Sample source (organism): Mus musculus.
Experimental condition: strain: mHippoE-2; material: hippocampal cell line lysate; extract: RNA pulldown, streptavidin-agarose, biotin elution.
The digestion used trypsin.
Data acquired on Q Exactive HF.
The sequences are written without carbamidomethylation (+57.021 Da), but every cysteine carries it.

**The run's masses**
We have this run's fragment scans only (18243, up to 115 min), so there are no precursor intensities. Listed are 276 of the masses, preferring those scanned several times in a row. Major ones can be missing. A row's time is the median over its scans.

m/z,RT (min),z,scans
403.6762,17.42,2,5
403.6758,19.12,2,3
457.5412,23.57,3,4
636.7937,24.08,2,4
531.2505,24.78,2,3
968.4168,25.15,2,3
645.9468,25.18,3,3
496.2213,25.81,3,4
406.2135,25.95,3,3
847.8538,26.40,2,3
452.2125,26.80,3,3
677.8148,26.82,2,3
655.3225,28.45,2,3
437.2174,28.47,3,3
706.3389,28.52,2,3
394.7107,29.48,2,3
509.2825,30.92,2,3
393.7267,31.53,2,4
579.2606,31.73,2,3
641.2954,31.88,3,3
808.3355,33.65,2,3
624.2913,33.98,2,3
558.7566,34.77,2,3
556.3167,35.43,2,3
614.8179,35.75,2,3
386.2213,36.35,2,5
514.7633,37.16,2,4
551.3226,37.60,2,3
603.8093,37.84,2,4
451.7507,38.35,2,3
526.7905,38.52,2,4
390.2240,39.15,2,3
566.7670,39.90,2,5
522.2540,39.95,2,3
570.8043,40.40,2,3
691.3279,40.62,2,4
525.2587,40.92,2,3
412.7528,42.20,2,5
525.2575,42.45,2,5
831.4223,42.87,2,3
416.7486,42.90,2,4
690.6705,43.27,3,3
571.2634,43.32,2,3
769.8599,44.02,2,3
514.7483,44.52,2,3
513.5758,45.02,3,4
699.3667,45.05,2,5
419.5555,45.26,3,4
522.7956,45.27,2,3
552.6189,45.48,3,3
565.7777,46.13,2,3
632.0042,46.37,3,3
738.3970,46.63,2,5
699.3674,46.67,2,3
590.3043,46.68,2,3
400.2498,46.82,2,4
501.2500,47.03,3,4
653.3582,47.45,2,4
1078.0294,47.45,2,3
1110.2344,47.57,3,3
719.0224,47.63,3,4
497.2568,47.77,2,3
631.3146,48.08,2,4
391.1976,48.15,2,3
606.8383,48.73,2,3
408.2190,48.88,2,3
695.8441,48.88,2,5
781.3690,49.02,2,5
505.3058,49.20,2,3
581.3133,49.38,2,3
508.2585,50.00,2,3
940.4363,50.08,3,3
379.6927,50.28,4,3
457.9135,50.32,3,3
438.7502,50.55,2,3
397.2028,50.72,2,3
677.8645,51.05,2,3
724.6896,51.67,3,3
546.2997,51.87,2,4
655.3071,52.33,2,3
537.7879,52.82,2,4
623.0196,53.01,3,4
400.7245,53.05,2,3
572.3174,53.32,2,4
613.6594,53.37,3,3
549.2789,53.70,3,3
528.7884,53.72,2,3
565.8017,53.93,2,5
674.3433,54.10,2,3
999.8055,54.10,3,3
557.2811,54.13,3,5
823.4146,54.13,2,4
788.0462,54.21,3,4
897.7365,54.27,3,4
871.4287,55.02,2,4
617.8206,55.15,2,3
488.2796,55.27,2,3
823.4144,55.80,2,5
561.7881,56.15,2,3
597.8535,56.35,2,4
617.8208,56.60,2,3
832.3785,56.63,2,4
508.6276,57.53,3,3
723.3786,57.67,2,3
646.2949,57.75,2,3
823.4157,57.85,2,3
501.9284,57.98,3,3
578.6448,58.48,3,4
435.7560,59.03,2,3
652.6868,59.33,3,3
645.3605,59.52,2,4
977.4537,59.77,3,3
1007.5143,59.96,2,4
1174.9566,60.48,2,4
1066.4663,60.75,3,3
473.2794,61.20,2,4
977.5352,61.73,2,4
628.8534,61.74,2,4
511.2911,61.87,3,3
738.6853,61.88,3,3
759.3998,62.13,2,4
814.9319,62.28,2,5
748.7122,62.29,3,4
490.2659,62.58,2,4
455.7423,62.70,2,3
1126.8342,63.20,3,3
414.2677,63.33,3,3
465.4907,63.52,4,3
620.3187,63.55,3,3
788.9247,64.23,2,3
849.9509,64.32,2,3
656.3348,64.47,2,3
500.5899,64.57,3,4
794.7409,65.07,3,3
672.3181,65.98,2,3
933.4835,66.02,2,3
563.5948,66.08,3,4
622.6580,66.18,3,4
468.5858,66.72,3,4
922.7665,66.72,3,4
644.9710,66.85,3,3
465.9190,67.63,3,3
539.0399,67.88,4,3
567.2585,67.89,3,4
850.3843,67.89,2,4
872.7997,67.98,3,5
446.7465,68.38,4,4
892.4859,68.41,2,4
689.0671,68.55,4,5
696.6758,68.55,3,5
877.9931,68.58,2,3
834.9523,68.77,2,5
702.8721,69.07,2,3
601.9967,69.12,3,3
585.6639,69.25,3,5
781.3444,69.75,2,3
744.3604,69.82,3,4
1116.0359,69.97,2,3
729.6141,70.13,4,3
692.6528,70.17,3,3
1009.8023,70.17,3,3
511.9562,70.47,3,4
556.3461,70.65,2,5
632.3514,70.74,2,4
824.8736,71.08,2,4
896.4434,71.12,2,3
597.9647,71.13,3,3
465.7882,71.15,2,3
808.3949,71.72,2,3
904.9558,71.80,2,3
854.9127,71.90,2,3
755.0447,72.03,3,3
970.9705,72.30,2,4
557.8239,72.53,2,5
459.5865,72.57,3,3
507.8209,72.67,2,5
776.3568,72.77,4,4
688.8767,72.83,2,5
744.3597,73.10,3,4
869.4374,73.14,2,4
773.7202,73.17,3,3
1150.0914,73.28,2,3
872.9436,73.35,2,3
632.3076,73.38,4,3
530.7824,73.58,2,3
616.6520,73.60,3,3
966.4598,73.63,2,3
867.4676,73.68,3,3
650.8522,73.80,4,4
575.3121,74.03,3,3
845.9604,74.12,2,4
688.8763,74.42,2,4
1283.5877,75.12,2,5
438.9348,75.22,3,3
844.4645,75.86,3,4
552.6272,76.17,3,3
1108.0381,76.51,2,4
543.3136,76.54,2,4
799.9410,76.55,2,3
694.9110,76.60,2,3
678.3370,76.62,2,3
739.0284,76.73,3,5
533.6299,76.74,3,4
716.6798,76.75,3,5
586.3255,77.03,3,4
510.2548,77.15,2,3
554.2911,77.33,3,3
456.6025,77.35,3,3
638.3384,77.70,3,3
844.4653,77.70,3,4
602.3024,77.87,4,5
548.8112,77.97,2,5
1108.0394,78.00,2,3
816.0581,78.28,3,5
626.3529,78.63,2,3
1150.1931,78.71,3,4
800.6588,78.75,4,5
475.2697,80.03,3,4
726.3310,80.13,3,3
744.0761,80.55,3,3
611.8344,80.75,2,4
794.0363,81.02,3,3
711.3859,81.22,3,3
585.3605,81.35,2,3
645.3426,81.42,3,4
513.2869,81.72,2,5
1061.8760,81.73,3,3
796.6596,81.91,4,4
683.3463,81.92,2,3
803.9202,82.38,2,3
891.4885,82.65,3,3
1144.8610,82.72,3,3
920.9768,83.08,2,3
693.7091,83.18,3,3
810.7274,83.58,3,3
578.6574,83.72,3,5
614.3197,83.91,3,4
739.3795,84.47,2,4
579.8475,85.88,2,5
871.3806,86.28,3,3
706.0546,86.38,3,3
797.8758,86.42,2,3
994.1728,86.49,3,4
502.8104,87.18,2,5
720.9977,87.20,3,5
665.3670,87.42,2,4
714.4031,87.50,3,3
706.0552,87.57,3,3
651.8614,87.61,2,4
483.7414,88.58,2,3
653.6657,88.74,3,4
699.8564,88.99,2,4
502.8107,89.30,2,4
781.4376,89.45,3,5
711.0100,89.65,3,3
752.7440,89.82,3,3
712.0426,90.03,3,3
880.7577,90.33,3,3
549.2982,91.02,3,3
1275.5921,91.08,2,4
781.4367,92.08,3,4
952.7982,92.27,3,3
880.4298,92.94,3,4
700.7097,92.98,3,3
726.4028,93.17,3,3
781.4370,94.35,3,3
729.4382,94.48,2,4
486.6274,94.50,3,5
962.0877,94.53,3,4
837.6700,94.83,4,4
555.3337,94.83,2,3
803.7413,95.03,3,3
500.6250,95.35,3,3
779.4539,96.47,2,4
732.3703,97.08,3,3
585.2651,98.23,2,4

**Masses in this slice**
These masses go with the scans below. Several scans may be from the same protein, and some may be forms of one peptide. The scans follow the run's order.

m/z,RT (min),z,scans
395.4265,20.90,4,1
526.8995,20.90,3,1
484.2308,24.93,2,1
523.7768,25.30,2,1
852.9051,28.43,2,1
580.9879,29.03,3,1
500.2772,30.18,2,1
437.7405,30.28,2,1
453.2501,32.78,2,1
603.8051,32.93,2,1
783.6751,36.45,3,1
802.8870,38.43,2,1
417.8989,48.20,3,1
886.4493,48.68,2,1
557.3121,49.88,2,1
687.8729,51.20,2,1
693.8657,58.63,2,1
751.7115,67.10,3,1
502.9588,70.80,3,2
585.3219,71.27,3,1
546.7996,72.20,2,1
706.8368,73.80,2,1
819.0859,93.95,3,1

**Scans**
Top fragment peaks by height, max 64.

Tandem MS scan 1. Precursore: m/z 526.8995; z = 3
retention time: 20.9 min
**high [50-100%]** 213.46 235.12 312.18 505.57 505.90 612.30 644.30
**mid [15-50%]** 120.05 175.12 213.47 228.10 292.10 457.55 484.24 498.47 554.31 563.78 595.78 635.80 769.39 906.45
Fragment matches:
175.12: y1 +R
312.18: y2 +H
554.31: y4 +LE
769.39: y6 +SQ
906.45: y7 +H
595.78: y9++ +HM[Oxidation]
644.30: y10++ +P
292.10: b3 +SGM[Oxidation]
563.78: y9-CH4SO++
612.30: y10-CH4SO++
228.10: b3-CH4SO
505.57: precursor-CH4SO+++
505.90: precursor-CH4SO+++ iso1
What it could be:
  SGM[Oxidation]PHM[Oxidation]HSQLEHR [high, 99%]

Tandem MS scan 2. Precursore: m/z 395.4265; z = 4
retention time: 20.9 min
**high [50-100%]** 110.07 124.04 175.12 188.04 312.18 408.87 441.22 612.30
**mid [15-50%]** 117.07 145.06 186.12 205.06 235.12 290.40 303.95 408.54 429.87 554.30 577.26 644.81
The same neutral mass as scan 1, in a different charge state and at about the same time. The peaks in common include that scan's y1, y2 and y4.
Fragment matches:
175.12: y1 +R
312.18: y2 +H
441.22: y3 +E
554.30: y4 +L
429.87: y10+++
145.06: b2 +SG
117.07: a2
205.06: internal GM[Oxidation]
235.12: internal PH
110.07: imm(H)
What it could be:
  SGM[Oxidation]PHM[Oxidation]HSQLEHR [high, 99%]

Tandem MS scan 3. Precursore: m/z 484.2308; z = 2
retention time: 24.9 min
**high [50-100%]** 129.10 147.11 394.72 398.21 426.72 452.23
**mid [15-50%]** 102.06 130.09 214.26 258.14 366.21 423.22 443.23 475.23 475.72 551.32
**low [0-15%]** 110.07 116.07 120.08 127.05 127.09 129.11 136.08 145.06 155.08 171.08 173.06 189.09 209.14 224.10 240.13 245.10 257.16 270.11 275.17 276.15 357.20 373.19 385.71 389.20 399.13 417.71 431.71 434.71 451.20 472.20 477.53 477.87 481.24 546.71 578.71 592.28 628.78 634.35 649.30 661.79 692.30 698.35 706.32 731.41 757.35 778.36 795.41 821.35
Fragment matches:
147.11: y1 +K
276.15: y2 +E
423.22: y3 +F
551.32: y4 +K
698.35: y5 +M[Oxidation]
795.41: y6 +P
398.21: y6++
426.72: y7++ +G
173.06: b2 +DG
270.11: b3 +P
692.30: b6 +M[Oxidation]KF
821.35: b7 +E
129.10: y1-H2O
130.09: y1-NH3
258.14: y2-H2O
634.35: y5-CH4SO
731.41: y6-CH4SO
366.21: y6-CH4SO++
389.20: y6-H2O++
394.72: y7-CH4SO++
417.71: y7-H2O++
399.13: b4-H2O
481.24: b5-CH4SO
757.35: b7-CH4SO
145.06: a2
452.23: precursor-CH4SO++
475.23: precursor-H2O++
475.72: precursor-NH3++
127.09: internal GP-CO
155.08: internal GP
245.10: internal PM[Oxidation]
373.19: internal PM[Oxidation]K
649.30: internal PM[Oxidation]KFE
102.06: imm(E)
120.08: imm(F)
What it could be:
  DGPM[Oxidation]KFEK [high, 99%]

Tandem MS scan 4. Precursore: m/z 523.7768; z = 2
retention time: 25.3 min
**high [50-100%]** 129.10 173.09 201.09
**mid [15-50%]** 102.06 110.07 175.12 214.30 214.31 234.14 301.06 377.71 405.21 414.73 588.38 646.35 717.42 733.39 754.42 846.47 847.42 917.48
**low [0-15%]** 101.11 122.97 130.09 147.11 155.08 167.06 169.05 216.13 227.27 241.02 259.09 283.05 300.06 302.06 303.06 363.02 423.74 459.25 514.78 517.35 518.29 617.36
Fragment matches:
175.12: y1 +R
517.35: y4 +LTK
588.38: y5 +A
717.42: y6 +E
846.47: y7 +E
423.74: y7++
201.09: b2 +AE
414.73: y7-H2O++
173.09: a2
101.11: imm(K)
102.06: imm(E)
What it could be:
  AEEEALTKR [high, 99%]
Probably mixed in: AENSQLTER (2+), giving y3 405.21, y4 518.29, y5 646.35, y6 733.39, y7 847.42

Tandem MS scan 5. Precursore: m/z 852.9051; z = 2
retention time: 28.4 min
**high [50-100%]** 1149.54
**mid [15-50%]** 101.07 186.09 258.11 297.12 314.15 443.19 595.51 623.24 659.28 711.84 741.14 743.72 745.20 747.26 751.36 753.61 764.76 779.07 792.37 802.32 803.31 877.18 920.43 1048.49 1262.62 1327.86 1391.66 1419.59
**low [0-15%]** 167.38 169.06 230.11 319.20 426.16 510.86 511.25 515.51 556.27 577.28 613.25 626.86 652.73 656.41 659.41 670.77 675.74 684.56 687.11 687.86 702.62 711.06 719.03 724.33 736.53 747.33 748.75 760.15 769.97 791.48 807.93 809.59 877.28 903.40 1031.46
Fragment matches:
319.20: y3 +TAK
577.28: y5 +EE
792.37: y7 +TN
920.43: y8 +Q
1048.49: y9 +Q
1149.54: y10 +T
1262.62: y11 +L
1391.66: y12 +E
186.09: b2 +GQ
314.15: b3 +Q
443.19: b4 +E
556.27: b5 +L
903.40: y8-NH3
1031.46: y9-NH3
751.36: y13-H2O++
169.06: b2-NH3
297.12: b3-NH3
426.16: b4-NH3
101.07: imm(Q)
What it could be:
  GQQELTQQTNEETAK [high, 99%]

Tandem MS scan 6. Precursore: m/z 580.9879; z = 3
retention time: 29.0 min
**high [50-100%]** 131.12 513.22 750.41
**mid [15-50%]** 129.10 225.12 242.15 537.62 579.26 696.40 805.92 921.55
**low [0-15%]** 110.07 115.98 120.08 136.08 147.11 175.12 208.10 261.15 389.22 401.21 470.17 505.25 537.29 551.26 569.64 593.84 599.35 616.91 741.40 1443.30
Fragment matches:
147.11: y1 +K
261.15: y2 +N
389.22: y3 +Q
599.35: y5 +PL
696.40: y6 +P
921.55: y8 +PK
593.84: y11++ +GAH
750.41: y15++
242.15: b2 +LQ
129.10: y1-H2O
805.92: y16-NH3++
225.12: b2-NH3
110.07: imm(H)
What it could be:
  LQGGAQGAHPKPPLQNK [high, 99%]

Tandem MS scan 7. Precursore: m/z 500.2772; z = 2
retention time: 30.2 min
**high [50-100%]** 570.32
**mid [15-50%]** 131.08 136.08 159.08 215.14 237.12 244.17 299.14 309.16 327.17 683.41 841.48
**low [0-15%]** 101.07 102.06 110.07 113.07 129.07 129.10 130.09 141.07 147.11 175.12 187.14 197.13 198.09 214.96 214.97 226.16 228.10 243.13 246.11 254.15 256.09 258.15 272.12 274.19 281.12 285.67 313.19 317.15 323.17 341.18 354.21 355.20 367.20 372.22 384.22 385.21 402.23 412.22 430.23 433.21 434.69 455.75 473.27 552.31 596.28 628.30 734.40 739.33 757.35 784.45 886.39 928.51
Fragment matches:
147.11: y1 +K
244.17: y2 +P
372.22: y3 +Q
473.27: y4 +T
570.32: y5 +P
285.67: y5++
683.41: y6 +L
784.45: y7 +T
841.48: y8 +G
928.51: y9 +S
159.08: b2 +AS
317.15: b4 +GT
430.23: b5 +L
129.10: y1-H2O
130.09: y1-NH3
226.16: y2-H2O
354.21: y3-H2O
355.20: y3-NH3
552.31: y5-H2O
384.22: y7-NH3++
455.75: y9-H2O++
141.07: b2-H2O
198.09: b3-H2O
299.14: b4-H2O
412.22: b5-H2O
131.08: a2
402.23: a5
187.14: internal TL-CO
197.13: internal TL-H2O
215.14: internal TL
228.10: internal SGT-H2O
246.11: internal SGT
309.16: internal PTQ-H2O
327.17: internal PTQ
101.07: imm(Q)
What it could be:
  ASGTLPTQPK [high, 99%]

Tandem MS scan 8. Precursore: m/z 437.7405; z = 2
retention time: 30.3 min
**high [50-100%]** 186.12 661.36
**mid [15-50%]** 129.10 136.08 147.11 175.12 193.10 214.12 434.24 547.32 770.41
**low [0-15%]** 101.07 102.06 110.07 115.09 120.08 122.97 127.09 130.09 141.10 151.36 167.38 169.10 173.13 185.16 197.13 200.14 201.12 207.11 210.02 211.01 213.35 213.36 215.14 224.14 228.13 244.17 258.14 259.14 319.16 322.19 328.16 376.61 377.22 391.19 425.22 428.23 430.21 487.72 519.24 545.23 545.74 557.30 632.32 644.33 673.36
Fragment matches:
175.12: y1 +R
377.22: y3 +TT
434.24: y4 +G
547.32: y5 +L
661.36: y6 +N
214.12: b2 +NV
328.16: b3 +N
259.14: y2-NH3
644.33: y6-NH3
186.12: a2
200.14: internal NL-CO
228.13: internal NL
What it could be:
  NVNLGTTR [high, 99%]

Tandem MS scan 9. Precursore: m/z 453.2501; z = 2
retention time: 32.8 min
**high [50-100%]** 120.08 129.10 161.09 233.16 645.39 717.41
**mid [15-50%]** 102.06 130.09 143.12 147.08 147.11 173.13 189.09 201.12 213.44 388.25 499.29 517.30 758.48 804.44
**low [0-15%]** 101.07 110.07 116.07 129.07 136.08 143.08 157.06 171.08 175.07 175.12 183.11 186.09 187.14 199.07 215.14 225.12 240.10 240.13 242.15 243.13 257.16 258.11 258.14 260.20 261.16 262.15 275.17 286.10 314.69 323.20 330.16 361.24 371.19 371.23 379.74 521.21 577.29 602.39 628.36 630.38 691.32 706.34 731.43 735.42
Fragment matches:
147.11: y1 +K
275.17: y2 +Q
388.25: y3 +L
517.30: y4 +E
630.38: y5 +L
717.41: y6 +S
804.44: y7 +S
189.09: b2 +TS
129.10: y1-H2O
130.09: y1-NH3
257.16: y2-H2O
258.14: y2-NH3
371.23: y3-NH3
499.29: y4-H2O
171.08: b2-H2O
258.11: b3-H2O
371.19: b4-H2O
161.09: a2
330.16: internal SLE
101.07: imm(Q)
102.06: imm(E)
What it could be:
  TSSLELQK [high, 99%]

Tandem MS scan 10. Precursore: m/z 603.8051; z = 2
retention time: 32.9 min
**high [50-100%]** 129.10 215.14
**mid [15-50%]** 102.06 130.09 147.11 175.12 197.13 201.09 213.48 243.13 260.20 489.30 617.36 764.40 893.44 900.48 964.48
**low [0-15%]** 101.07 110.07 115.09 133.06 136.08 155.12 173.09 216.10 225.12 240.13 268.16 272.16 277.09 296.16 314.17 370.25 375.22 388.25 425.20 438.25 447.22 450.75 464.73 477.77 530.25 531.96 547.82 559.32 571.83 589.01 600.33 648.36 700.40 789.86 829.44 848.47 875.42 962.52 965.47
Fragment matches:
147.11: y1 +K
260.20: y2 +L
388.25: y3 +Q
489.30: y4 +T
617.36: y5 +Q
764.40: y6 +M[Oxidation]
893.44: y7 +E
447.22: y7++
964.48: y8 +A
243.13: b2 +EL
314.17: b3 +A
129.10: y1-H2O
130.09: y1-NH3
370.25: y3-H2O
600.33: y5-NH3
700.40: y6-CH4SO
829.44: y7-CH4SO
875.42: y7-H2O
900.48: y8-CH4SO
225.12: b2-H2O
296.16: b3-H2O
425.20: b4-H2O
102.06: a1
215.14: a2
173.09: internal AE-CO
201.09: internal AE
277.09: internal EM[Oxidation]
101.07: imm(Q)
What it could be:
  ELAEM[Oxidation]QTQLK [high, 99%]

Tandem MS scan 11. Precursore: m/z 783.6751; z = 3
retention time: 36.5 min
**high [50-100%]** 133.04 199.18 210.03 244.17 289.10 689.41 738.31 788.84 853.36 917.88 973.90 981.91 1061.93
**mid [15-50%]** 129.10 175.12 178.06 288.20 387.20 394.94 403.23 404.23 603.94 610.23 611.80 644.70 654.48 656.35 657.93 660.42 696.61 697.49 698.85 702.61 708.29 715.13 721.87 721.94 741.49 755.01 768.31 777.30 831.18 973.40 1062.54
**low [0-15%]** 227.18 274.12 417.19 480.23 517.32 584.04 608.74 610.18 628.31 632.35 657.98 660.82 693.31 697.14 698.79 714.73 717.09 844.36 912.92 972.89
Fragment matches:
175.12: y1 +R
417.19: y6++
738.31: y12++
788.84: y13++ +T
853.36: y14++ +E
917.88: y15++ +E
981.91: y16++ +Q
1061.93: y17++ +C
708.29: y17+++
227.18: b2 +LL
387.20: b3 +C
844.36: y14-H2O++
972.89: y16-H2O++
973.40: y16-NH3++
199.18: a2
133.04: imm(C(cam))
973.90: y16-NH3++ iso1
What it could be:
  LLCQEETPEATEDERDEER [fairly high, 90%]

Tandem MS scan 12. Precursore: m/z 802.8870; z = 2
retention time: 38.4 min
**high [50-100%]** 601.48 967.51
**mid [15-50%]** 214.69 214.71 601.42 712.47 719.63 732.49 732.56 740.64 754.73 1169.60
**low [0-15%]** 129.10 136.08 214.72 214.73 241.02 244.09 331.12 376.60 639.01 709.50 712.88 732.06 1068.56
Fragment matches:
967.51: y9
1068.56: y10 +T
1169.60: y11 +T
129.10: y1-H2O
244.09: b3-H2O
331.12: b4-H2O
136.08: imm(Y)
What it could be:
  SSSSSTTPTSATSLYK [low, 60%]
  anything else [low, 40%]

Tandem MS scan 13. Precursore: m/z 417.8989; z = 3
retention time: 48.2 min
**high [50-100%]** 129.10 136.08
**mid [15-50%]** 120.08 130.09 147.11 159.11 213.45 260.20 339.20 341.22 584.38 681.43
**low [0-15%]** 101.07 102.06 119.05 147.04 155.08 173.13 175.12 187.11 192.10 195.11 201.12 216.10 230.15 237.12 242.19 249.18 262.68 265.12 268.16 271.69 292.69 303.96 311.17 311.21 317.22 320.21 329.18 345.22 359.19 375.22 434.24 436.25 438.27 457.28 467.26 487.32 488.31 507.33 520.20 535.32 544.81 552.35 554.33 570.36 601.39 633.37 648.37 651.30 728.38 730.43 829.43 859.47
Fragment matches:
147.11: y1 +K
260.20: y2 +I
375.22: y3 +D
488.31: y4 +L
601.39: y5 +L
730.43: y6 +E
859.47: y7 +E
544.81: y9++ +TK
265.12: b2 +YT
651.30: b5 +KEE
129.10: y1-H2O
130.09: y1-NH3
237.12: a2
230.15: internal TK
359.19: internal TKE
102.06: imm(E)
136.08: imm(Y)
What it could be:
  YTKEELLDIK [high, 99%]
Probably mixed in: LKQSLPPGLAVK (3+), giving b2 242.19, y3 317.22, b4 457.28, y5 487.32, b5 570.36, y6 584.38, y7 681.43

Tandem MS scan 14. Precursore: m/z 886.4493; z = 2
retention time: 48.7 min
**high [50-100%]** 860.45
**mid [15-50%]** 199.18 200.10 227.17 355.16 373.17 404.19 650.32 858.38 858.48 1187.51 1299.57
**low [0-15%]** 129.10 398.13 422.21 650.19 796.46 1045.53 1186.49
Fragment matches:
422.21: y3 +QM[Oxidation]K
650.32: y5 +DI
860.45: y7 +PI
1045.53: y9 +GQ
227.17: b2 +IL
129.10: y1-H2O
404.19: y3-H2O
796.46: y7-CH4SO
199.18: a2
200.10: internal AQ
What it could be:
  ILAQDGEGQPIDIQM[Oxidation]K [fairly high, 90%]

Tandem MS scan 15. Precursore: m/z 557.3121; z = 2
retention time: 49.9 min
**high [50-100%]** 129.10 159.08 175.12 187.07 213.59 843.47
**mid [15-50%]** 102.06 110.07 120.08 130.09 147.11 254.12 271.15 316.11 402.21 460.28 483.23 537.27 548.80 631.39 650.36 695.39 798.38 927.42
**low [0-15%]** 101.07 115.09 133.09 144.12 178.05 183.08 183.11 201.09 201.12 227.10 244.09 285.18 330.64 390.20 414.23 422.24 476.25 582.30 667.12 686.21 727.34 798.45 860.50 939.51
Fragment matches:
175.12: y1 +R
631.39: y5
843.47: y7 +PD
422.24: y7++
271.15: b2 +NR
483.23: b4 +PD
582.30: b5 +V
695.39: b6 +L
939.51: b8 +PF
402.21: y3-NH3
254.12: b2-NH3
548.80: precursor-NH3++
120.08: imm(F)
What it could be:
  NRPDVLPFR [high, 99%]

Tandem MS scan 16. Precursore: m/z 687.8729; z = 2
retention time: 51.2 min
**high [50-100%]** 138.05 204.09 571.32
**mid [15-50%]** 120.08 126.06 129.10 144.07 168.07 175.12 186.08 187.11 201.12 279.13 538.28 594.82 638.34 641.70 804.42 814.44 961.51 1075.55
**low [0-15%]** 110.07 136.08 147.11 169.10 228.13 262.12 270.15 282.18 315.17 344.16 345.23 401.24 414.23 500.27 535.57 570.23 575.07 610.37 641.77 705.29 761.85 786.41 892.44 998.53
Fragment matches:
175.12: y1 +R
345.23: y3 +AV
571.32: y5 +PE
814.44: y7 +KD
961.51: y8 +F
1075.55: y9 +N
538.28: y9++
594.82: y10++ +L
638.34: y11++ +S
187.11: b2 +VS
414.23: b4 +LN
804.42: b7 +FKD
169.10: b2-H2O
282.18: b3-H2O
786.41: b7-H2O
201.12: internal SL
228.13: internal LN
262.12: internal NF
315.17: internal SLN
120.08: imm(F)
What it could be:
  VSLNFKDPEAVR [high, 99%]

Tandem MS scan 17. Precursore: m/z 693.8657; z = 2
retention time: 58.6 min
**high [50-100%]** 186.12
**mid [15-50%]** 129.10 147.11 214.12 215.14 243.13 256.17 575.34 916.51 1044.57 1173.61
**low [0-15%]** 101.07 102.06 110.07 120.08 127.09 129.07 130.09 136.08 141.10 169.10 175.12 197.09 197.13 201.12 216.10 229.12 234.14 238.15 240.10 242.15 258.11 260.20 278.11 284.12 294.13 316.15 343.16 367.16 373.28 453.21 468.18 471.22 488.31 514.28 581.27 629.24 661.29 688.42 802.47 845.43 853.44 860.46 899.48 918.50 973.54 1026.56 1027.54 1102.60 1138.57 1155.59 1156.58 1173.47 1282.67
Fragment matches:
147.11: y1 +K
260.20: y2 +I
373.28: y3 +L
488.31: y4 +D
575.34: y5 +S
688.42: y6 +L
802.47: y7 +N
916.51: y8 +N
1044.57: y9 +Q
1173.61: y10 +E
214.12: b2 +NV
343.16: b3 +E
471.22: b4 +Q
129.10: y1-H2O
130.09: y1-NH3
899.48: y8-NH3
1026.56: y9-H2O
1027.54: y9-NH3
514.28: y9-NH3++
1155.59: y10-H2O
1156.58: y10-NH3
197.09: b2-NH3
453.21: b4-H2O
186.12: a2
201.12: internal LS
229.12: internal VE
240.10: internal EQ-H2O
258.11: internal EQ
316.15: internal LSD
101.07: imm(Q)
102.06: imm(E)
What it could be:
  NVEQNNLSDLIK [high, 99%]

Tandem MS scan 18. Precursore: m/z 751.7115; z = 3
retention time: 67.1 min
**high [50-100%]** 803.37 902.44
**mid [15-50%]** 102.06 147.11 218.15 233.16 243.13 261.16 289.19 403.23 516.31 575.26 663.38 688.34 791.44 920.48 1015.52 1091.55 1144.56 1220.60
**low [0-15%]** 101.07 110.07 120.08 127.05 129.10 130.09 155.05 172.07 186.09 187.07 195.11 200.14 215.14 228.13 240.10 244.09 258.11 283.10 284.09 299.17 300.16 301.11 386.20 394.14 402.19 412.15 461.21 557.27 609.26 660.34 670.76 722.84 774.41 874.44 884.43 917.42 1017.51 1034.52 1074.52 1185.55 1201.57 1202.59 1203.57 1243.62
Fragment matches:
147.11: y1 +K
791.44: y13++
1091.55: y18++
187.07: b2 +AN[Deamidated]
129.10: y1-H2O
130.09: y1-NH3
920.48: y8-NH3
101.07: imm(Q)
102.06: imm(E)
What it could be:
  AN[Deamidated]EVEQM[Oxidation]IRDLEASIARYK [very low, 15%]
  ANEVEQM[Oxidation]IRDLEASIAR[Deamidated]YK [very low, 10%]
  ANEVEQ[Deamidated]M[Oxidation]IRDLEASIARYK [very low, 10%]
  anything else [medium, 65%]
Localization is not certain.

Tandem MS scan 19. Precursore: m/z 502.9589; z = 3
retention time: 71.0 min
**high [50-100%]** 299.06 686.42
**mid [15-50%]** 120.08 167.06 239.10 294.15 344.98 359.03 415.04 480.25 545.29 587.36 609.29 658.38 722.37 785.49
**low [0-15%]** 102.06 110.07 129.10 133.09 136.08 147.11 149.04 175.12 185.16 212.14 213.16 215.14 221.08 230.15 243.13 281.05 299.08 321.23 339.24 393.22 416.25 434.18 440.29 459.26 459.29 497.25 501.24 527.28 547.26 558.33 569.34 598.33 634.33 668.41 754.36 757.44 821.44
Fragment matches:
147.11: y1 +K
294.15: y2 +M[Oxidation]
393.22: y3 +V
480.25: y4 +S
609.29: y5 +E
722.37: y6 +L
821.44: y7 +V
339.24: b3 +KPI
440.29: b4 +T
587.36: b5 +F
686.42: b6 +V
785.49: b7 +V
129.10: y1-H2O
230.15: y2-CH4SO
416.25: y4-CH4SO
545.29: y5-CH4SO
658.38: y6-CH4SO
757.44: y7-CH4SO
321.23: b3-H2O
569.34: b5-H2O
668.41: b6-H2O
459.26: internal PITF
558.33: internal PITFV
102.06: imm(E)
120.08: imm(F)
What it could be:
  KPITFVVLESVM[Oxidation]K [high, 99%]

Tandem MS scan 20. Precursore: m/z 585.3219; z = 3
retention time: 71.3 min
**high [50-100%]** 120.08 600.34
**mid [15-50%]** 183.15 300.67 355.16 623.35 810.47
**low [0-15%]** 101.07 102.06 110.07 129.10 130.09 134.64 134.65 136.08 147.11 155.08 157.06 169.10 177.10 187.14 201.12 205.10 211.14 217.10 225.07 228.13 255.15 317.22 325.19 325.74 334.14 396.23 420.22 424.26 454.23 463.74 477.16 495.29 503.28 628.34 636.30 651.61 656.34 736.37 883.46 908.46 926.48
Fragment matches:
147.11: y1 +K
317.22: y3 +AV
503.28: y5 +GE
600.34: y6 +P
300.67: y6++
810.47: y8 +PL
169.10: b2 +AP
396.23: b4 +LN
495.29: b5 +V
623.35: b6 +Q
129.10: y1-H2O
130.09: y1-NH3
926.48: b9-H2O
155.08: internal PG
183.15: internal PL-CO
211.14: internal PL
228.13: internal LN
325.19: internal PLN
355.16: internal PGEA
424.26: internal PLNV
454.23: internal PGEAV
101.07: imm(Q)
102.06: imm(E)
120.08: imm(F)
What it could be:
  APLNVQFSSPLPGEAVK [high, 99%]

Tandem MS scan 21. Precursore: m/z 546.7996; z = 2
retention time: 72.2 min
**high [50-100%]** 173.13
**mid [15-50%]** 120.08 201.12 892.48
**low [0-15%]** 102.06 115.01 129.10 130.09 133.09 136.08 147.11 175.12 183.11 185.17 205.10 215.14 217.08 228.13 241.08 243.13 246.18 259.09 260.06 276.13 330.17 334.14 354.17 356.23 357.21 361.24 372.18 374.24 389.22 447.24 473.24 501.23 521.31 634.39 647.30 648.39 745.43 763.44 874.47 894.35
Fragment matches:
147.11: y1 +K
246.18: y2 +V
374.24: y3 +Q
521.31: y4 +F
634.39: y5 +L
763.44: y6 +E
892.48: y7 +E
201.12: b2 +SL
330.17: b3 +E
129.10: y1-H2O
130.09: y1-NH3
356.23: y3-H2O
357.21: y3-NH3
745.43: y6-H2O
874.47: y7-H2O
183.11: b2-H2O
173.13: a2
215.14: internal LE-CO
228.13: internal QV
241.08: internal EE-H2O
243.13: internal LE
259.09: internal EE
276.13: internal FQ
354.17: internal LEE-H2O
372.18: internal LEE
389.22: internal LFQ
102.06: imm(E)
120.08: imm(F)
What it could be:
  SLEELFQVK [high, 99%]

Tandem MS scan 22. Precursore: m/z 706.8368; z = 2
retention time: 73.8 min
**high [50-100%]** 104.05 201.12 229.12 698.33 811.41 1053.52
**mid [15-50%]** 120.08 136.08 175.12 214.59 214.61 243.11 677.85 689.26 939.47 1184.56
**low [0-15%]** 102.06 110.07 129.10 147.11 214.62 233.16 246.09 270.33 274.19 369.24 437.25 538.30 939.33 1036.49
Fragment matches:
175.12: y1 +R
274.19: y2 +V
437.25: y3 +Y
538.30: y4 +T
698.33: y5 +C
811.41: y6 +L
939.47: y7 +Q
1053.52: y8 +N
1184.56: y9 +M
229.12: b2 +DL
1036.49: y8-NH3
201.12: a2
243.11: internal NQ
246.09: internal MN
104.05: imm(M)
136.08: imm(Y)
What it could be:
  DLMNQLCTYVR [high, 99%]

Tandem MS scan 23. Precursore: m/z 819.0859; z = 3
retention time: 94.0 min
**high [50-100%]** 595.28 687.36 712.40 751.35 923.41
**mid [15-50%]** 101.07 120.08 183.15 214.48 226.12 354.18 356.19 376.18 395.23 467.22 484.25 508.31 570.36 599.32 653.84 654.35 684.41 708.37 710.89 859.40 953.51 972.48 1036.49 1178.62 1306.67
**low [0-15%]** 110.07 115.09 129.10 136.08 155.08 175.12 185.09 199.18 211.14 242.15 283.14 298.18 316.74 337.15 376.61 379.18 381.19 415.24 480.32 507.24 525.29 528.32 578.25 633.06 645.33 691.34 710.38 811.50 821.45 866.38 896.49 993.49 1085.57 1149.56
Fragment matches:
175.12: y1 +R
379.18: y3 +GM[Oxidation]
507.24: y4 +Q
751.35: y6 +PF
376.18: y6++
866.38: y7 +D
923.41: y8 +G
1036.49: y9 +L
1149.56: y10 +L
211.14: b2 +IP
298.18: b3 +S
395.23: b4 +P
508.31: b5 +I
712.40: b7 +GF
896.49: b9 +PS
953.51: b10 +G
1178.62: b12 +PQ
1306.67: b13 +Q
687.36: y6-CH4SO
859.40: y8-CH4SO
972.48: y9-CH4SO
1085.57: y10-CH4SO
183.15: a2
480.32: a5
684.41: a7
155.08: internal GP
185.09: internal PS
226.12: internal PQ
242.15: internal QL
283.14: internal GPQ
354.18: internal PQQ
415.24: internal PIGF
467.22: internal PSGPQ
595.28: internal PSGPQQ
599.32: internal PSPIGF
101.07: imm(Q)
120.08: imm(F)
What it could be:
  IPSPIGFPSGPQQLLGDPFQGM[Oxidation]R [high, 98%]

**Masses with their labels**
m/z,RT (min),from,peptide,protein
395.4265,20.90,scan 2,SGM[Oxidation]PHM[Oxidation]HSQLEHR,Eif4enif1
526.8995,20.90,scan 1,SGM[Oxidation]PHM[Oxidation]HSQLEHR,Eif4enif1
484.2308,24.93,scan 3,DGPM[Oxidation]KFEK,Lsm14a
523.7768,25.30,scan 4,AEEEALTKR,Cgnl1
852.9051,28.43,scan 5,GQQELTQQTNEETAK,Cgnl1
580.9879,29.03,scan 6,LQGGAQGAHPKPPLQNK,a variant or close relative of Cgnl1
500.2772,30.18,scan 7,ASGTLPTQPK,Eif4enif1
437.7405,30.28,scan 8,NVNLGTTR,Clasp1
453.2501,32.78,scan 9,TSSLELQK,Cgnl1
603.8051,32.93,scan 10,ELAEM[Oxidation]QTQLK,Cgnl1
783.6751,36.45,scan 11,LLCQEETPEATEDERDEER,Mettl16
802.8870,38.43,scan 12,SSSSSTTPTSATSLYK (uncertain),"Cgnl1, if the peptide is right"
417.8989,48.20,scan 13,YTKEELLDIK,Eif4enif1
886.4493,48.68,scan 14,ILAQDGEGQPIDIQM[Oxidation]K,Flnb
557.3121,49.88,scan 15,NRPDVLPFR,Cgnl1
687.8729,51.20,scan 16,VSLNFKDPEAVR,Mettl16
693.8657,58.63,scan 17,NVEQNNLSDLIK,Mettl16
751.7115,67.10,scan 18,AN[Deamidated]EVEQM[Oxidation]IRDLEASIARYK (only a guess),"Dync1h1, if the peptide is right"
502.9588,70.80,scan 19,KPITFVVLESVM[Oxidation]K,Mettl16
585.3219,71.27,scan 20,APLNVQFSSPLPGEAVK,Flnb
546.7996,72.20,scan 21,SLEELFQVK,Cgnl1
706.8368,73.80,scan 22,DLMNQLCTYVR,Mettl16
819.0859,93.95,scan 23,IPSPIGFPSGPQQLLGDPFQGM[Oxidation]R,Eif4enif1

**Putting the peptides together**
- Scans 1, 2, 7, 13 and 23: 4 peptides of Eukaryotic translation initiation factor 4E transporter (Eif4enif1, Q9EST3). These scans cover residues 29-38, 492-501, 584-606 and 930-942 of its 983 residues.
- Scans 4, 5, 6, 9, 10, 15 and 21: 7 peptides of Cingulin-like protein 1 (Cgnl1, Q6AW69) or of its close relatives. Scan 12 may belong here too.
- Scans 11, 16, 17, 19 and 22: 5 peptides of RNA N(6)-adenosine-methyltransferase METTL16 (Mettl16, Q9CQG2). These scans cover residues 42-53, 145-156, 310-322, 453-471 and 534-544 of its 553 residues.
- Scans 14 and 20: 2 peptides of Filamin-B (Flnb, Q80X90). These scans cover residues 682-697 and 878-894 of its 2602 residues.